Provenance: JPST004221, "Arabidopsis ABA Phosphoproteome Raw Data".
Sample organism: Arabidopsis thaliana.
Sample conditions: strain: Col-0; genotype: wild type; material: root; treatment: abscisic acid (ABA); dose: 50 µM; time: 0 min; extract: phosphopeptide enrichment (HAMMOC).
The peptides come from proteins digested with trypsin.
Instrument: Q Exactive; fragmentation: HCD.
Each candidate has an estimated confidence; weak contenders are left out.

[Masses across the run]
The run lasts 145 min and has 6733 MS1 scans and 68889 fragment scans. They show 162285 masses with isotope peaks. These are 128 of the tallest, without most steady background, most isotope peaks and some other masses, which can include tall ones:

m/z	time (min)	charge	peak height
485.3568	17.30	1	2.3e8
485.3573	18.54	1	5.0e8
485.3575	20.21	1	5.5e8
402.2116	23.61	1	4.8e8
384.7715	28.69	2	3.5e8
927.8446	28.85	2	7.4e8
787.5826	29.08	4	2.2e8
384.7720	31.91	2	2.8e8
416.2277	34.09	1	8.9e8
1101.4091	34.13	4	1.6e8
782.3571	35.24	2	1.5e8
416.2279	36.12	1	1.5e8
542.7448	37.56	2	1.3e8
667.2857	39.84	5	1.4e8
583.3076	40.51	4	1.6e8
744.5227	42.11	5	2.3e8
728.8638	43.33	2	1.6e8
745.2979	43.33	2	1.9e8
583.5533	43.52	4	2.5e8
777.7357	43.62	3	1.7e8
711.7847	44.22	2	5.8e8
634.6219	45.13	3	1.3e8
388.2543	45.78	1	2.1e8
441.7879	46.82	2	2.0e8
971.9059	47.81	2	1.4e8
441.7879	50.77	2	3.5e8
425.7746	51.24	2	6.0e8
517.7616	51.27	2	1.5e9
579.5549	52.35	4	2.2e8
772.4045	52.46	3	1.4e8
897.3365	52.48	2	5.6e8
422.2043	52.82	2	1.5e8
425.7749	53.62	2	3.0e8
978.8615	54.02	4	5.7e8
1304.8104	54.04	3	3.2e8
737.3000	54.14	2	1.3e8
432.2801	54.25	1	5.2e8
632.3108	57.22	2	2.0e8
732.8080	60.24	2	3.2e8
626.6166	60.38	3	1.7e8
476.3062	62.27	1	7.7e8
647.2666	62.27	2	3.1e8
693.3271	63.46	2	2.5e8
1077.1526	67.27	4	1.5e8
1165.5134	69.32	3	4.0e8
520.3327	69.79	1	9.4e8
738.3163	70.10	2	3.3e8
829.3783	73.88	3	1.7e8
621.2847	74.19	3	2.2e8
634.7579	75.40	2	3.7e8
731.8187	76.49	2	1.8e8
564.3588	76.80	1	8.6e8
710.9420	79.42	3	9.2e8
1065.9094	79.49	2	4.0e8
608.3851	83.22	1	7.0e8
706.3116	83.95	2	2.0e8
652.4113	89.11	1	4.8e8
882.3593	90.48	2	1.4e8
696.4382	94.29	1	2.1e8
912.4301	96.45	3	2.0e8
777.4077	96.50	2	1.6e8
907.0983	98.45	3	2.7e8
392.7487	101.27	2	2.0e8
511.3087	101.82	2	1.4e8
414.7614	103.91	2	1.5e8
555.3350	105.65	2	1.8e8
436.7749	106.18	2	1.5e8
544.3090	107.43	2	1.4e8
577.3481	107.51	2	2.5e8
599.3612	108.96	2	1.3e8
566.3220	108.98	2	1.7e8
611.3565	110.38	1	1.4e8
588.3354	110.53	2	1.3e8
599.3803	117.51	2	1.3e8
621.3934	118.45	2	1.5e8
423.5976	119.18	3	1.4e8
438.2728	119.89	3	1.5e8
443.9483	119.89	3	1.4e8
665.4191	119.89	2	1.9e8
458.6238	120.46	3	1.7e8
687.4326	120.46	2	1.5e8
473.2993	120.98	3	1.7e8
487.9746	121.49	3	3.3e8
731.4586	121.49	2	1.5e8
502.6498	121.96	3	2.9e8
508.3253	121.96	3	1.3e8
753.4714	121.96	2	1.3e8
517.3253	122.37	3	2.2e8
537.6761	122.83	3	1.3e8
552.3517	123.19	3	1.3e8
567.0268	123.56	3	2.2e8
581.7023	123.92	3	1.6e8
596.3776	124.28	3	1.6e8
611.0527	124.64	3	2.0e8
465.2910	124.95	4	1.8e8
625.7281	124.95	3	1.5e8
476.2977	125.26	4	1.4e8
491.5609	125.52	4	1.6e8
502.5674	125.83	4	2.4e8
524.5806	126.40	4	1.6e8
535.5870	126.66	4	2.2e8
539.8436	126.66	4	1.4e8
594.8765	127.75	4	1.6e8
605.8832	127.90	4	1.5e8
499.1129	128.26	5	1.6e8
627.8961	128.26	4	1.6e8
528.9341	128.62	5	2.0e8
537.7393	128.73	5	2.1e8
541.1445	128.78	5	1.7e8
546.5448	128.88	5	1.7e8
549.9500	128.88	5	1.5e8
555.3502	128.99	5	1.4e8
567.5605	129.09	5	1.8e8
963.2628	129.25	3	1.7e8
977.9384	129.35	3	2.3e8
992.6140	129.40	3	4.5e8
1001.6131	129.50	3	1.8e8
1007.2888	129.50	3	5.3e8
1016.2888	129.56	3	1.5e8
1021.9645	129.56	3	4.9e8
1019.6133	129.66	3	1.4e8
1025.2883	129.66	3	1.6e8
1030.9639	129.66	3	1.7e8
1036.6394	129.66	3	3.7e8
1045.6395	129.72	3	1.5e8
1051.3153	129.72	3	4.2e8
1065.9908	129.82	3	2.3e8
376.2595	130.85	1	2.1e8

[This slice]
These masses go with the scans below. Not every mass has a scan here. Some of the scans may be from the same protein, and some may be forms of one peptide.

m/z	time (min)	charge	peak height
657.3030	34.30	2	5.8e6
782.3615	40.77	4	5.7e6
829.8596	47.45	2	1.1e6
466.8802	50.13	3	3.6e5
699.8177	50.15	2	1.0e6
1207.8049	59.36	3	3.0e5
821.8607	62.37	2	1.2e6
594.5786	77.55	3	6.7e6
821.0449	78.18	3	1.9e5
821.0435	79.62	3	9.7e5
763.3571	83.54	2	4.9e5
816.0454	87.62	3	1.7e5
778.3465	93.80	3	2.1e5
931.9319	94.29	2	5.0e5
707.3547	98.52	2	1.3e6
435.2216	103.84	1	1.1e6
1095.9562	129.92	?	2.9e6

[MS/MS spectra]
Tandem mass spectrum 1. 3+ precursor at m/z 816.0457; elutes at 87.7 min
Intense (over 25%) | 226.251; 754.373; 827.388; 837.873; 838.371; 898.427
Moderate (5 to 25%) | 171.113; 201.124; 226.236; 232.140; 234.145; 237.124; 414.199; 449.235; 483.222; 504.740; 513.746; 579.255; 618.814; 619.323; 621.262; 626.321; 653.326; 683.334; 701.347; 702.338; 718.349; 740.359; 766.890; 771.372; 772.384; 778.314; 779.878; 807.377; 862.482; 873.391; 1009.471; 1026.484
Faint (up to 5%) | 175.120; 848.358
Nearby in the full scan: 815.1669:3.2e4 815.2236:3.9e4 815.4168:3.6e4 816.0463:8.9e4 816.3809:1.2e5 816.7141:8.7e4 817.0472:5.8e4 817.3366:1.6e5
Leading candidate: GLGDGTSLAPSSS(ph)PLQASSGFNTSK
Certainty: about even, 60%
Lower-ranked matches: GLGDGTSLAPSS(ph)SPLQASSGFNTSK - less likely, 15%; GLGDGTSLAPS(ph)SSPLQASSGFNTSK - less likely, 10%
The doubt is over which residue is modified.
Protein: Vacuolar protein sorting-associated protein 9A (VPS9A, Q9LT31)
Peak labels for the first candidate: {"y9": 898.427, "y16(2+)+i": 838.371, "y16(2+)": 837.873, "y8": 827.388, "b9-18": 754.373, "b9": 772.384, "y10": 1026.484, "y17(2+)": 873.391, "y6": 653.326, "y12(2+)": 618.814, "y7": 740.359, "y2": 234.145, "b8-18": 683.334, "y10(2+)": 513.746, "y10-18(2+)": 504.740, "b8": 701.347, "SL internal": 201.124, "y8(2+)": 414.199, "b6-18": 483.222, "b2": 171.113, "y4": 449.235}

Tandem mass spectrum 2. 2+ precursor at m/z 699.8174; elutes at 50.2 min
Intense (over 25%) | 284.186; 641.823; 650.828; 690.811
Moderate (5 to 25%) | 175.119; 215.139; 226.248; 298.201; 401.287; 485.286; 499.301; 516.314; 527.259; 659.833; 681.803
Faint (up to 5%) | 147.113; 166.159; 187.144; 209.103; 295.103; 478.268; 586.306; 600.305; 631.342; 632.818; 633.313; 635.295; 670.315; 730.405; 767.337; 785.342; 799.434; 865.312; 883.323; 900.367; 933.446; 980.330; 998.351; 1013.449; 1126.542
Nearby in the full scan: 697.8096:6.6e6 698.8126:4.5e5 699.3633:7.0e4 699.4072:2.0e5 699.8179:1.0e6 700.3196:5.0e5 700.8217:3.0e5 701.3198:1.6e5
Leading candidate: ETDRS(ph)VDDLIR
Certainty: almost certain, 99%
Protein: Vacuolar protein sorting-associated protein 9A (VPS9A, Q9LT31)
Peak labels: {"p-98(2+)": 650.828, "p-18(2+)": 690.811, "y1": 175.119, "y3": 401.287, "y4": 516.314, "y8(2+)": 527.259, "b8-98": 900.367, "b8": 998.351, "b7-98": 785.342, "y8-98(2+)": 478.268, "b8-18": 980.330, "b6-98": 670.315, "b7-18": 865.312, "y7-98": 799.434, "y5": 631.342, "y6": 730.405, "b10-98": 1126.542, "b7": 883.323, "b9-98": 1013.449, "y10(2+)": 635.295, "y10-98(2+)": 586.306}

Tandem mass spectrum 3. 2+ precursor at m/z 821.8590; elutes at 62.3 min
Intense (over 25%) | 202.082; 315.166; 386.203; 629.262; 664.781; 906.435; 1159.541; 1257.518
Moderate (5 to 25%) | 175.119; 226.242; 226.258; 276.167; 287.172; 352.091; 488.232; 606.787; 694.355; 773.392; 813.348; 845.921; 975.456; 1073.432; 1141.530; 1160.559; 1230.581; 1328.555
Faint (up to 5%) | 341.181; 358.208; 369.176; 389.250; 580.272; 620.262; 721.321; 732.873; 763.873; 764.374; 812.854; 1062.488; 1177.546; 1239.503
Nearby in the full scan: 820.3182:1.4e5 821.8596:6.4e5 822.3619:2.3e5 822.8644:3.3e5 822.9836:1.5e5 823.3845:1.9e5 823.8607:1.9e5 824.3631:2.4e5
Leading candidate: SNIAPSS(ph)PDSSMLTR
Certainty: almost certain, 99%
Protein: Auxin response factor 2 (ARF2, Q94JM3)
Peak labels: {"y11(2+)": 629.262, "y11": 1257.518, "b3": 315.166, "b2": 202.082, "y12(2+)": 664.781, "y11-98": 1159.541, "b4": 386.203, "y8": 906.435, "y9-98(2+)": 488.232, "y6": 694.355, "y12": 1328.555, "a3": 287.172, "PSS(ph) internal": 352.091, "y1": 175.119, "p-17(2+)": 813.348, "y9": 1073.432, "y12-98": 1230.581, "y2": 276.167, "y9-98": 975.456, "y11-18(2+)": 620.262, "b4-17": 369.176, "y10-98": 1062.488, "y13(2+)": 721.321, "y11-18": 1239.503, "y11-98(2+)": 580.272, "y3": 389.250, "a4": 358.208, "p-18(2+)": 812.854}

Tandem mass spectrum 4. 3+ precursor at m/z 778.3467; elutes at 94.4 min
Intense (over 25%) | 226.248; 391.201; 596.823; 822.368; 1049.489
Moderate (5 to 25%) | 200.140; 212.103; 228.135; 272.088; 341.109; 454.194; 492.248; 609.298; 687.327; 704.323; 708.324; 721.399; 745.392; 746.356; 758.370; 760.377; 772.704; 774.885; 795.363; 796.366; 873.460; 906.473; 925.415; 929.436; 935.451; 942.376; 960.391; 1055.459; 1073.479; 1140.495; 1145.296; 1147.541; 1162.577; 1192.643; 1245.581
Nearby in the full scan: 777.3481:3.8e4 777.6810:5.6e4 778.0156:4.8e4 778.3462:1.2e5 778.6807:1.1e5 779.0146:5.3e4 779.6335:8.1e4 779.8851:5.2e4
Leading candidate: S(ph)SDSLSGTNELLNINSETPM(ox)K
Certainty: less likely, 35%
Lower-ranked matches: SSDSLS(ph)GTNELLNINSETPM(ox)K - less likely, 20%; SS(ph)DSLSGTNELLNINSETPM(ox)K - less likely, 15%; SSDS(ph)LSGTNELLNINSETPM(ox)K - less likely, 15%
The doubt is over which residue is modified.
Protein: Vacuolar protein sorting-associated protein 9A (VPS9A, Q9LT31)
Peak labels for the first candidate: {"y7": 822.368, "y3": 391.201, "y9": 1049.489, "y6": 708.324, "y8": 935.451, "b10-98": 960.391, "y10": 1162.577, "y4": 492.248, "b11-98": 1073.479, "y7-64": 758.370, "b3-98": 272.088}

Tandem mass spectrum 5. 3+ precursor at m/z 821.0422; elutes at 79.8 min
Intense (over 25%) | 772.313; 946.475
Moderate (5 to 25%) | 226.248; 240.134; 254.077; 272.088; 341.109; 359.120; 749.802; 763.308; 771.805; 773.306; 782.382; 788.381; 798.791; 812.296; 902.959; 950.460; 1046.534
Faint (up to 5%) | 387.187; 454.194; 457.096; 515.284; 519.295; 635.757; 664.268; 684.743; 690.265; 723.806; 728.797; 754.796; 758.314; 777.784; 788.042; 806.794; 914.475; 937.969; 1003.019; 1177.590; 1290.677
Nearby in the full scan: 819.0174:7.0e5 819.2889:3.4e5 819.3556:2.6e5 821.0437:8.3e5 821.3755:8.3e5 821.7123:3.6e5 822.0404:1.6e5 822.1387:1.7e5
Leading candidate: S(ph)SDSLSGTNELLNINSETPM(ox)KK
Certainty: about even, 50%
Lower-ranked matches: SS(ph)DSLSGTNELLNINSETPM(ox)KK - less likely, 35%
The doubt is over which residue is modified.
Protein: Vacuolar protein sorting-associated protein 9A (VPS9A, Q9LT31)
Peak labels for the first candidate: {"y17(2+)": 946.475, "b3-98": 272.088, "p-98(3+)": 788.381, "y19(2+)": 1046.534, "y16(2+)": 902.959, "b4-98": 359.120, "y8": 950.460, "y18(2+)": 1003.019, "y10": 1177.590, "y4": 519.295, "y17-17(2+)": 937.969, "y11": 1290.677, "b4": 457.096, "y17-64(2+)": 914.475}

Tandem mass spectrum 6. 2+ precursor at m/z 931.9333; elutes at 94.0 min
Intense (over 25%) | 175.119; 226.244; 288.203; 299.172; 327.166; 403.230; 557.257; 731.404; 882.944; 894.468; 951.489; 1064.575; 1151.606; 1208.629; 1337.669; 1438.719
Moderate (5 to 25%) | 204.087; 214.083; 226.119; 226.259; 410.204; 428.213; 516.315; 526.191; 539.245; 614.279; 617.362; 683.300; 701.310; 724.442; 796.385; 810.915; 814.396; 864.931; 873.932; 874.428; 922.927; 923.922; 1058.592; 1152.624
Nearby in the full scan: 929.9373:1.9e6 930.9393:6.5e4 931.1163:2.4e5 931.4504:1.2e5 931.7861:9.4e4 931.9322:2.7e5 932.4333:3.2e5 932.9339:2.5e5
Leading candidate: SGS(ph)LTEGSLGYNTIDLR
Certainty: highly likely, 85%
Lower-ranked matches: S(ph)GSLTEGSLGYNTIDLR - less likely, 10%
The doubt is over which residue is modified.
Protein: ADP-ribosylation factor GTPase-activating protein AGD4 (AGD4, Q9SMX5)
Peak labels for the first candidate: {"y8": 951.489, "y11": 1208.629, "y2": 288.203, "y12": 1337.669, "y13": 1438.719, "p-98(2+)": 882.944, "y9": 1064.575, "y6": 731.404, "y3": 403.230, "y10": 1151.606, "y1": 175.119, "y7": 894.468, "b6-98": 557.257, "b4-98": 327.166, "b5-98": 428.213, "y15-98(2+)": 810.915, "b3-98": 214.083, "y5": 617.362, "b8-98": 701.310, "p-18(2+)": 922.927, "b7-98": 614.279, "b9-98": 814.396, "y4": 516.315, "b5": 526.191}

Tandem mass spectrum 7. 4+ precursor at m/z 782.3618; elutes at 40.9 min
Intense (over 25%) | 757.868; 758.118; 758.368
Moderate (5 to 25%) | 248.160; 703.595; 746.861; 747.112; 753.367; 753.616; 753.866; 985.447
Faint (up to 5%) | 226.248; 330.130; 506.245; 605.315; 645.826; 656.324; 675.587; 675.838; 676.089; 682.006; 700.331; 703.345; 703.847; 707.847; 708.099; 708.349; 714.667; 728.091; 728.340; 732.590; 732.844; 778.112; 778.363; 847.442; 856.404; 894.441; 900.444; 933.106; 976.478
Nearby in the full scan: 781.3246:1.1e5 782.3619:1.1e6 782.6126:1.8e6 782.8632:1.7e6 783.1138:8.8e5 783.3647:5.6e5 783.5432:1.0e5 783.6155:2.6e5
Leading candidate: none found

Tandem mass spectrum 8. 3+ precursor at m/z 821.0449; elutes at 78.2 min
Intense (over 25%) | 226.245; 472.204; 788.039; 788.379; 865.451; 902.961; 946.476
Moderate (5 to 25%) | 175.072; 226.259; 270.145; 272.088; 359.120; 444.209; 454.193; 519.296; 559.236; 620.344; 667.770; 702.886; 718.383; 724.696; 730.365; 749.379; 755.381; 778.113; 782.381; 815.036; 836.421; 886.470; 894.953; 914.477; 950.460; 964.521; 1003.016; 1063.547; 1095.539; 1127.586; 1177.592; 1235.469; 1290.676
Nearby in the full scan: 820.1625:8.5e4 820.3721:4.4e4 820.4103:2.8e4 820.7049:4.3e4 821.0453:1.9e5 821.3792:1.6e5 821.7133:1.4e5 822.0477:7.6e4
Leading candidate: SSDS(ph)LSGTNELLNINSETPM(ox)KK
Certainty: about even, 60%
Lower-ranked matches: S(ph)SDSLSGTNELLNINSETPM(ox)KK - less likely, 20%; SS(ph)DSLSGTNELLNINSETPM(ox)KK - less likely, 15%
The doubt is over which residue is modified.
Protein: Vacuolar protein sorting-associated protein 9A (VPS9A, Q9LT31)
Peak labels for the first candidate: {"y17(2+)": 946.476, "p-98(3+)": 788.379, "y16(2+)": 902.961, "b5-98": 472.204, "y15-18(2+)": 865.451, "y8": 950.460, "b4-98": 359.120, "INSE internal": 444.209, "b2": 175.072, "b3-18": 272.088, "b6-98": 559.236, "p-18(3+)": 815.036, "y17-64(2+)": 914.477, "y10": 1177.592, "y7": 836.421, "y5": 620.344, "y4": 519.296, "y6": 749.379, "y11": 1290.676, "y9": 1063.547, "y18(2+)": 1003.016, "y8-64": 886.470}

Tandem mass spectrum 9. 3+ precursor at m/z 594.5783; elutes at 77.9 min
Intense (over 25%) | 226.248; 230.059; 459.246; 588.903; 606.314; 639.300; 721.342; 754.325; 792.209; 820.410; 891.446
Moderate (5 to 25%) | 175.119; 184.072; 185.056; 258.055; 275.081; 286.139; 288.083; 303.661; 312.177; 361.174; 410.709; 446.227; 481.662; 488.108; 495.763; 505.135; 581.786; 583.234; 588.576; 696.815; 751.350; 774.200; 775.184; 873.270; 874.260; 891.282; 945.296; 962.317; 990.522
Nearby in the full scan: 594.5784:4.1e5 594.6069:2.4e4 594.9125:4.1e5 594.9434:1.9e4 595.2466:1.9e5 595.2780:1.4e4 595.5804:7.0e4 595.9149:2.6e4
Leading candidate: no reliable match

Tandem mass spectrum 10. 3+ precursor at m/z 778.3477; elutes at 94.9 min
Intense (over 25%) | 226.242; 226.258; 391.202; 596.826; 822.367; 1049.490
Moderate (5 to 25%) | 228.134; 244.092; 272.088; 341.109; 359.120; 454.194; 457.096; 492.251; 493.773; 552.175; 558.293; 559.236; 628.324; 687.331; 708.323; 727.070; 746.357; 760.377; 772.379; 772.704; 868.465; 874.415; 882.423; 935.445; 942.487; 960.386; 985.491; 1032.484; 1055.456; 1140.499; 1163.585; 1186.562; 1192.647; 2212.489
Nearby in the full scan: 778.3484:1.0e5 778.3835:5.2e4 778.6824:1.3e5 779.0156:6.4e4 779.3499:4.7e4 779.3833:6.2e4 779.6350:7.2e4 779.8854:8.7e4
Leading candidate: SS(ph)DSLSGTNELLNINSETPM(ox)K
Certainty: about even, 50%
Lower-ranked matches: S(ph)SDSLSGTNELLNINSETPM(ox)K - about even, 40%; SSDS(ph)LSGTNELLNINSETPM(ox)K - less likely, 10%
The doubt is over which residue is modified.
Protein: Vacuolar protein sorting-associated protein 9A (VPS9A, Q9LT31)
Peak labels for the first candidate: {"y7": 822.367, "y3": 391.202, "y9": 1049.490, "y6": 708.323, "b3-98": 272.088, "y4": 492.251, "y8": 935.445, "b4-98": 359.120, "b6-98": 559.236, "y9-17": 1032.484, "y16(2+)": 882.423, "b4": 457.096, "b12-98": 1186.562, "b10-98": 960.386, "y9-64": 985.491, "b5-18": 552.175}

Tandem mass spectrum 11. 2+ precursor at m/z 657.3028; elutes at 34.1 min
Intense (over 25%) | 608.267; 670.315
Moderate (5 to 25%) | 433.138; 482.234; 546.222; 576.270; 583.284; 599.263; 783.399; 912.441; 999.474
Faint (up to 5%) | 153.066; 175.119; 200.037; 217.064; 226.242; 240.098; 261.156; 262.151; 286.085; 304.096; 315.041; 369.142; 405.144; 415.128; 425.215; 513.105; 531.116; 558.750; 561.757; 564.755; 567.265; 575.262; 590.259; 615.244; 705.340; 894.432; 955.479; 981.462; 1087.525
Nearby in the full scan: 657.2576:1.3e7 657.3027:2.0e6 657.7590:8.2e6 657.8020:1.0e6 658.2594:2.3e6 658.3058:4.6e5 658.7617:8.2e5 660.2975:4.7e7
Leading candidate: KAES(ph)ISDLENK
Certainty: more likely than not, 80%
Lower-ranked matches: KAESIS(ph)DLENK - less likely, 10%
The doubt is over which residue is modified.
Protein: Vacuolar protein sorting-associated protein 9A (VPS9A, Q9LT31)
Peak labels for the first candidate: {"y2": 261.156, "y10-98": 1087.525, "y6": 705.340, "b9-98": 955.479}

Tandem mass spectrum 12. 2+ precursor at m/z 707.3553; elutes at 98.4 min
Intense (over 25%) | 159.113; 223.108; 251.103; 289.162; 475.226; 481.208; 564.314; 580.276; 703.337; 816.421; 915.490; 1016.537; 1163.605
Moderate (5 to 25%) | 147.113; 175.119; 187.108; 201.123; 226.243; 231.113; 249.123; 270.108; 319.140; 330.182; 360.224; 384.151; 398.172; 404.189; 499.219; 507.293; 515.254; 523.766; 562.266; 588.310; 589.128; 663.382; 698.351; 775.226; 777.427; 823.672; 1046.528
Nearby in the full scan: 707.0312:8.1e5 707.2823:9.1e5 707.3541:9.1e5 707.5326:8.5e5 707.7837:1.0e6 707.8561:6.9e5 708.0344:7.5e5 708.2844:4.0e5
Leading candidate: SYFTVLDLAN(deam)NR
Certainty: almost certain, 98%
Protein: Leucine-rich repeat-containing N-terminal plant-type domain-containing protein (At5g12940, A0A5S9Y5U7)
Peak labels: {"y7": 816.421, "y2": 289.162, "a2": 223.108, "y6": 703.337, "b2": 251.103, "y9": 1016.537, "y8": 915.490, "b4-18": 481.208, "y4": 475.226, "b5-18": 580.276, "y10": 1163.605, "y5": 588.310, "y3": 404.189, "b3": 398.172, "b4": 499.219, "FT internal": 249.123, "FT-18 internal": 231.113, "y1": 175.119, "p-18(2+)": 698.351, "TV internal": 201.123}

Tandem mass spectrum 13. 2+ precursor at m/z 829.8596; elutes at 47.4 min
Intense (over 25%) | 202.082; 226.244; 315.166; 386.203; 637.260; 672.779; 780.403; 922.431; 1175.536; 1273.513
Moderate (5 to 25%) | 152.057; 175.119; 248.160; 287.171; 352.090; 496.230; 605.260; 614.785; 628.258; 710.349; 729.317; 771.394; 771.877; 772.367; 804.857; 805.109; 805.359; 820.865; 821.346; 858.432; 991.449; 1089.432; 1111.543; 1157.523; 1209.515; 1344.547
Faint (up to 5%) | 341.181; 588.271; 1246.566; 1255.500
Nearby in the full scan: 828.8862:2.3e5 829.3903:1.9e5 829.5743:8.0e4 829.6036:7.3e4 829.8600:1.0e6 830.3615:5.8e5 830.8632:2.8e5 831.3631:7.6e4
Compared with scan 3, this peptide measures about 16.00 Da heavier. Recurring here: scan 3's b2, b3, b4 and y1. Moved by the same mass, divided by the ion's charge: scan 3's y6 to 710.349, y8 to 922.431, y9 to 1089.432, y11 to 1273.513, y11(2+) to 637.260.
Leading candidate: SNIAPSS(ph)PDSSM(ox)LTR
Certainty: almost certain, 99%
Protein: Auxin response factor 2 (ARF2, Q94JM3)
Peak labels: {"y11(2+)": 637.260, "y11": 1273.513, "b3": 315.166, "b2": 202.082, "y12(2+)": 672.779, "b4": 386.203, "y11-98": 1175.536, "y8": 922.431, "y9-98(2+)": 496.230, "y12": 1344.547, "y6": 710.349, "y11-64": 1209.515, "y11-64(2+)": 605.260, "PSS(ph) internal": 352.090, "y8-64": 858.432, "y11-18(2+)": 628.258, "a3": 287.171, "y13(2+)": 729.317, "y1": 175.119, "p-17(2+)": 821.346, "y9-98": 991.449, "y9": 1089.432, "y12-98": 1246.566, "y11-18": 1255.500, "y11-98(2+)": 588.271}

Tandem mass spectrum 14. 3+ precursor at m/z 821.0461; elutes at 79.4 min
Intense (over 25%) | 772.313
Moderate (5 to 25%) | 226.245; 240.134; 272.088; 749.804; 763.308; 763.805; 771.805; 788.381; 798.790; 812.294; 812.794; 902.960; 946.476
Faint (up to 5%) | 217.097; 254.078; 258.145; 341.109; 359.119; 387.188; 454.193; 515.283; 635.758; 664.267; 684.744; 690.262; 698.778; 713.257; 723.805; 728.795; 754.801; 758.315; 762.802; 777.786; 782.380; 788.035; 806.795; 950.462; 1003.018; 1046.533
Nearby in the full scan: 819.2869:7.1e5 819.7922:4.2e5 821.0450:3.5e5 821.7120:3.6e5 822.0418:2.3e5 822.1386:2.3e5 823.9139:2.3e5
Leading candidate: S(ph)SDSLSGTNELLNINSETPM(ox)KK
Certainty: about even, 40%
Lower-ranked matches: SS(ph)DSLSGTNELLNINSETPM(ox)KK - less likely, 20%
The doubt is over which residue is modified.
Protein: Vacuolar protein sorting-associated protein 9A (VPS9A, Q9LT31), if the peptide is right
Peak labels for the first candidate: {"y17(2+)": 946.476, "p-98(3+)": 788.381, "b3-98": 272.088, "y16(2+)": 902.960, "y19(2+)": 1046.533, "b4-98": 359.119, "y18(2+)": 1003.018, "y8": 950.462}

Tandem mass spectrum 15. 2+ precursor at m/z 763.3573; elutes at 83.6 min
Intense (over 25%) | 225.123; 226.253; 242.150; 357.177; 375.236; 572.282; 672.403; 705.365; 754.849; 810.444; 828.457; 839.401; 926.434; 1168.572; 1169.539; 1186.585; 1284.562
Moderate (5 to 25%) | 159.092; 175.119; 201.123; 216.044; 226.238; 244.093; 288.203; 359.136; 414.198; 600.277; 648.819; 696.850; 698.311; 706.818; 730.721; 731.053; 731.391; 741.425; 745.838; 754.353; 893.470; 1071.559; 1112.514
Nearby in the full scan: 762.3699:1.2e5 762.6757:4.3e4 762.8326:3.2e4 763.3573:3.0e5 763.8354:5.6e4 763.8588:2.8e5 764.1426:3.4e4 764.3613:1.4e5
Leading candidate: IQDGWSS(ph)PSLSLR
Certainty: almost certain, 99%
Protein: FIP1[III]-like protein (FIPS3, F4JC20)
Peak labels: {"y11": 1284.562, "y6": 672.403, "b2": 242.150, "y8": 926.434, "y11-98": 1186.585, "y8-98": 828.457, "y10": 1169.539, "b3": 357.177, "b2-17": 225.123, "y3": 375.236, "a5": 572.282, "p-17(2+)": 754.849, "y7": 839.401, "y1": 175.119, "y12(2+)": 706.818, "y10-98": 1071.559, "p-18(2+)": 754.353, "y7-98": 741.425, "QD internal": 244.093, "b5": 600.277, "immonium W": 159.092, "y9": 1112.514, "b4": 414.198, "y2": 288.203, "DGW internal": 359.136, "SL internal": 201.123}

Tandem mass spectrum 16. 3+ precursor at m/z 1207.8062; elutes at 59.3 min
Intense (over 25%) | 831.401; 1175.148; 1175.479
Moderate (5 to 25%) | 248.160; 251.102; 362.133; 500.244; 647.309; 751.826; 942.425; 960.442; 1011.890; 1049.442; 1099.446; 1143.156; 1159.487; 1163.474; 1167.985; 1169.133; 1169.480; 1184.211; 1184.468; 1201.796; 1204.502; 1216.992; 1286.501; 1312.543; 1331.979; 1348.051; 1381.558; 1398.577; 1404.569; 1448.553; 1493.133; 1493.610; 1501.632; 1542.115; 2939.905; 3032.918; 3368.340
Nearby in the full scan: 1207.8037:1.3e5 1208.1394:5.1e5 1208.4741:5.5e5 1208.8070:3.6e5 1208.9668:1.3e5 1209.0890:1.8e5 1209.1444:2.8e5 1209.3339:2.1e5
Leading candidate: YSEC(cam)STTASSDGKQEFEDVS(ph)EEDEPSFHDTK
Certainty: highly likely, 90%
Protein: Oxysterol-binding protein-related protein 2A (ORP2A, Q940Y1)
Peak labels: {"p-98(3+)+i": 1175.479, "p-98(3+)": 1175.148, "y7": 831.401, "y2": 248.160, "y8": 960.442, "y4": 500.244, "y24-98(2+)": 1348.051, "y23-98(2+)": 1312.543, "y10": 1204.502, "b2": 251.102, "p-18(3+)": 1201.796, "b3-18": 362.133, "y20(2+)": 1216.992, "b18(2+)": 1011.890, "y20-98(2+)": 1167.985, "y13-98": 1501.632, "y8-18": 942.425, "y25-98(2+)": 1398.577, "y5": 647.309}

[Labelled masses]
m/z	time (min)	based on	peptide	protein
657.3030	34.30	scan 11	KAES(ph)ISDLENK (site uncertain)	VPS9A
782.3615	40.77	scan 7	unlabelled	-
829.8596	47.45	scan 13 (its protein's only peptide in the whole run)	SNIAPSS(ph)PDSSM(ox)LTR	ARF2 (rests on one peptide)
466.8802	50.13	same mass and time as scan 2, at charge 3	ETDRS(ph)VDDLIR	VPS9A
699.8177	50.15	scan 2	ETDRS(ph)VDDLIR	VPS9A
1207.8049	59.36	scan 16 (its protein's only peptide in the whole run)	YSEC(cam)STTASSDGKQEFEDVS(ph)EEDEPSFHDTK	ORP2A (rests on one peptide)
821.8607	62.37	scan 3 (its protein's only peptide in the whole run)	SNIAPSS(ph)PDSSMLTR	ARF2 (rests on one peptide)
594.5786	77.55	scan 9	unlabelled	-
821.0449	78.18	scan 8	SSDS(ph)LSGTNELLNINSETPM(ox)KK (site uncertain)	VPS9A
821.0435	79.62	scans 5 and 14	S(ph)SDSLSGTNELLNINSETPM(ox)KK (site uncertain)	VPS9A
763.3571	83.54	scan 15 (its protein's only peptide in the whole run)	IQDGWSS(ph)PSLSLR	FIPS3 (rests on one peptide)
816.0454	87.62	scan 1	GLGDGTSLAPSSS(ph)PLQASSGFNTSK (site uncertain)	VPS9A
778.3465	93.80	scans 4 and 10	SS(ph)DSLSGTNELLNINSETPM(ox)K (site uncertain)	VPS9A
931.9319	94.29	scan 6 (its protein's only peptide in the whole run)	SGS(ph)LTEGSLGYNTIDLR (site uncertain)	AGD4 (rests on one peptide)
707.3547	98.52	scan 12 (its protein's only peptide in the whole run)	SYFTVLDLAN(deam)NR	Leucine-rich repeat-containing N-terminal plant-type domain-containing protein (A0A5S9Y5U7) (rests on one peptide)
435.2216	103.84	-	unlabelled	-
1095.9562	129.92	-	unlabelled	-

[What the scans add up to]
- Scans 1, 2, 4, 5, 8, 10 and 11: 5 peptides of Vacuolar protein sorting-associated protein 9A (VPS9A, Q9LT31). These scans cover residues 306-337, 389-413 and 430-440 of its 520 residues. Scan 14 may belong here too.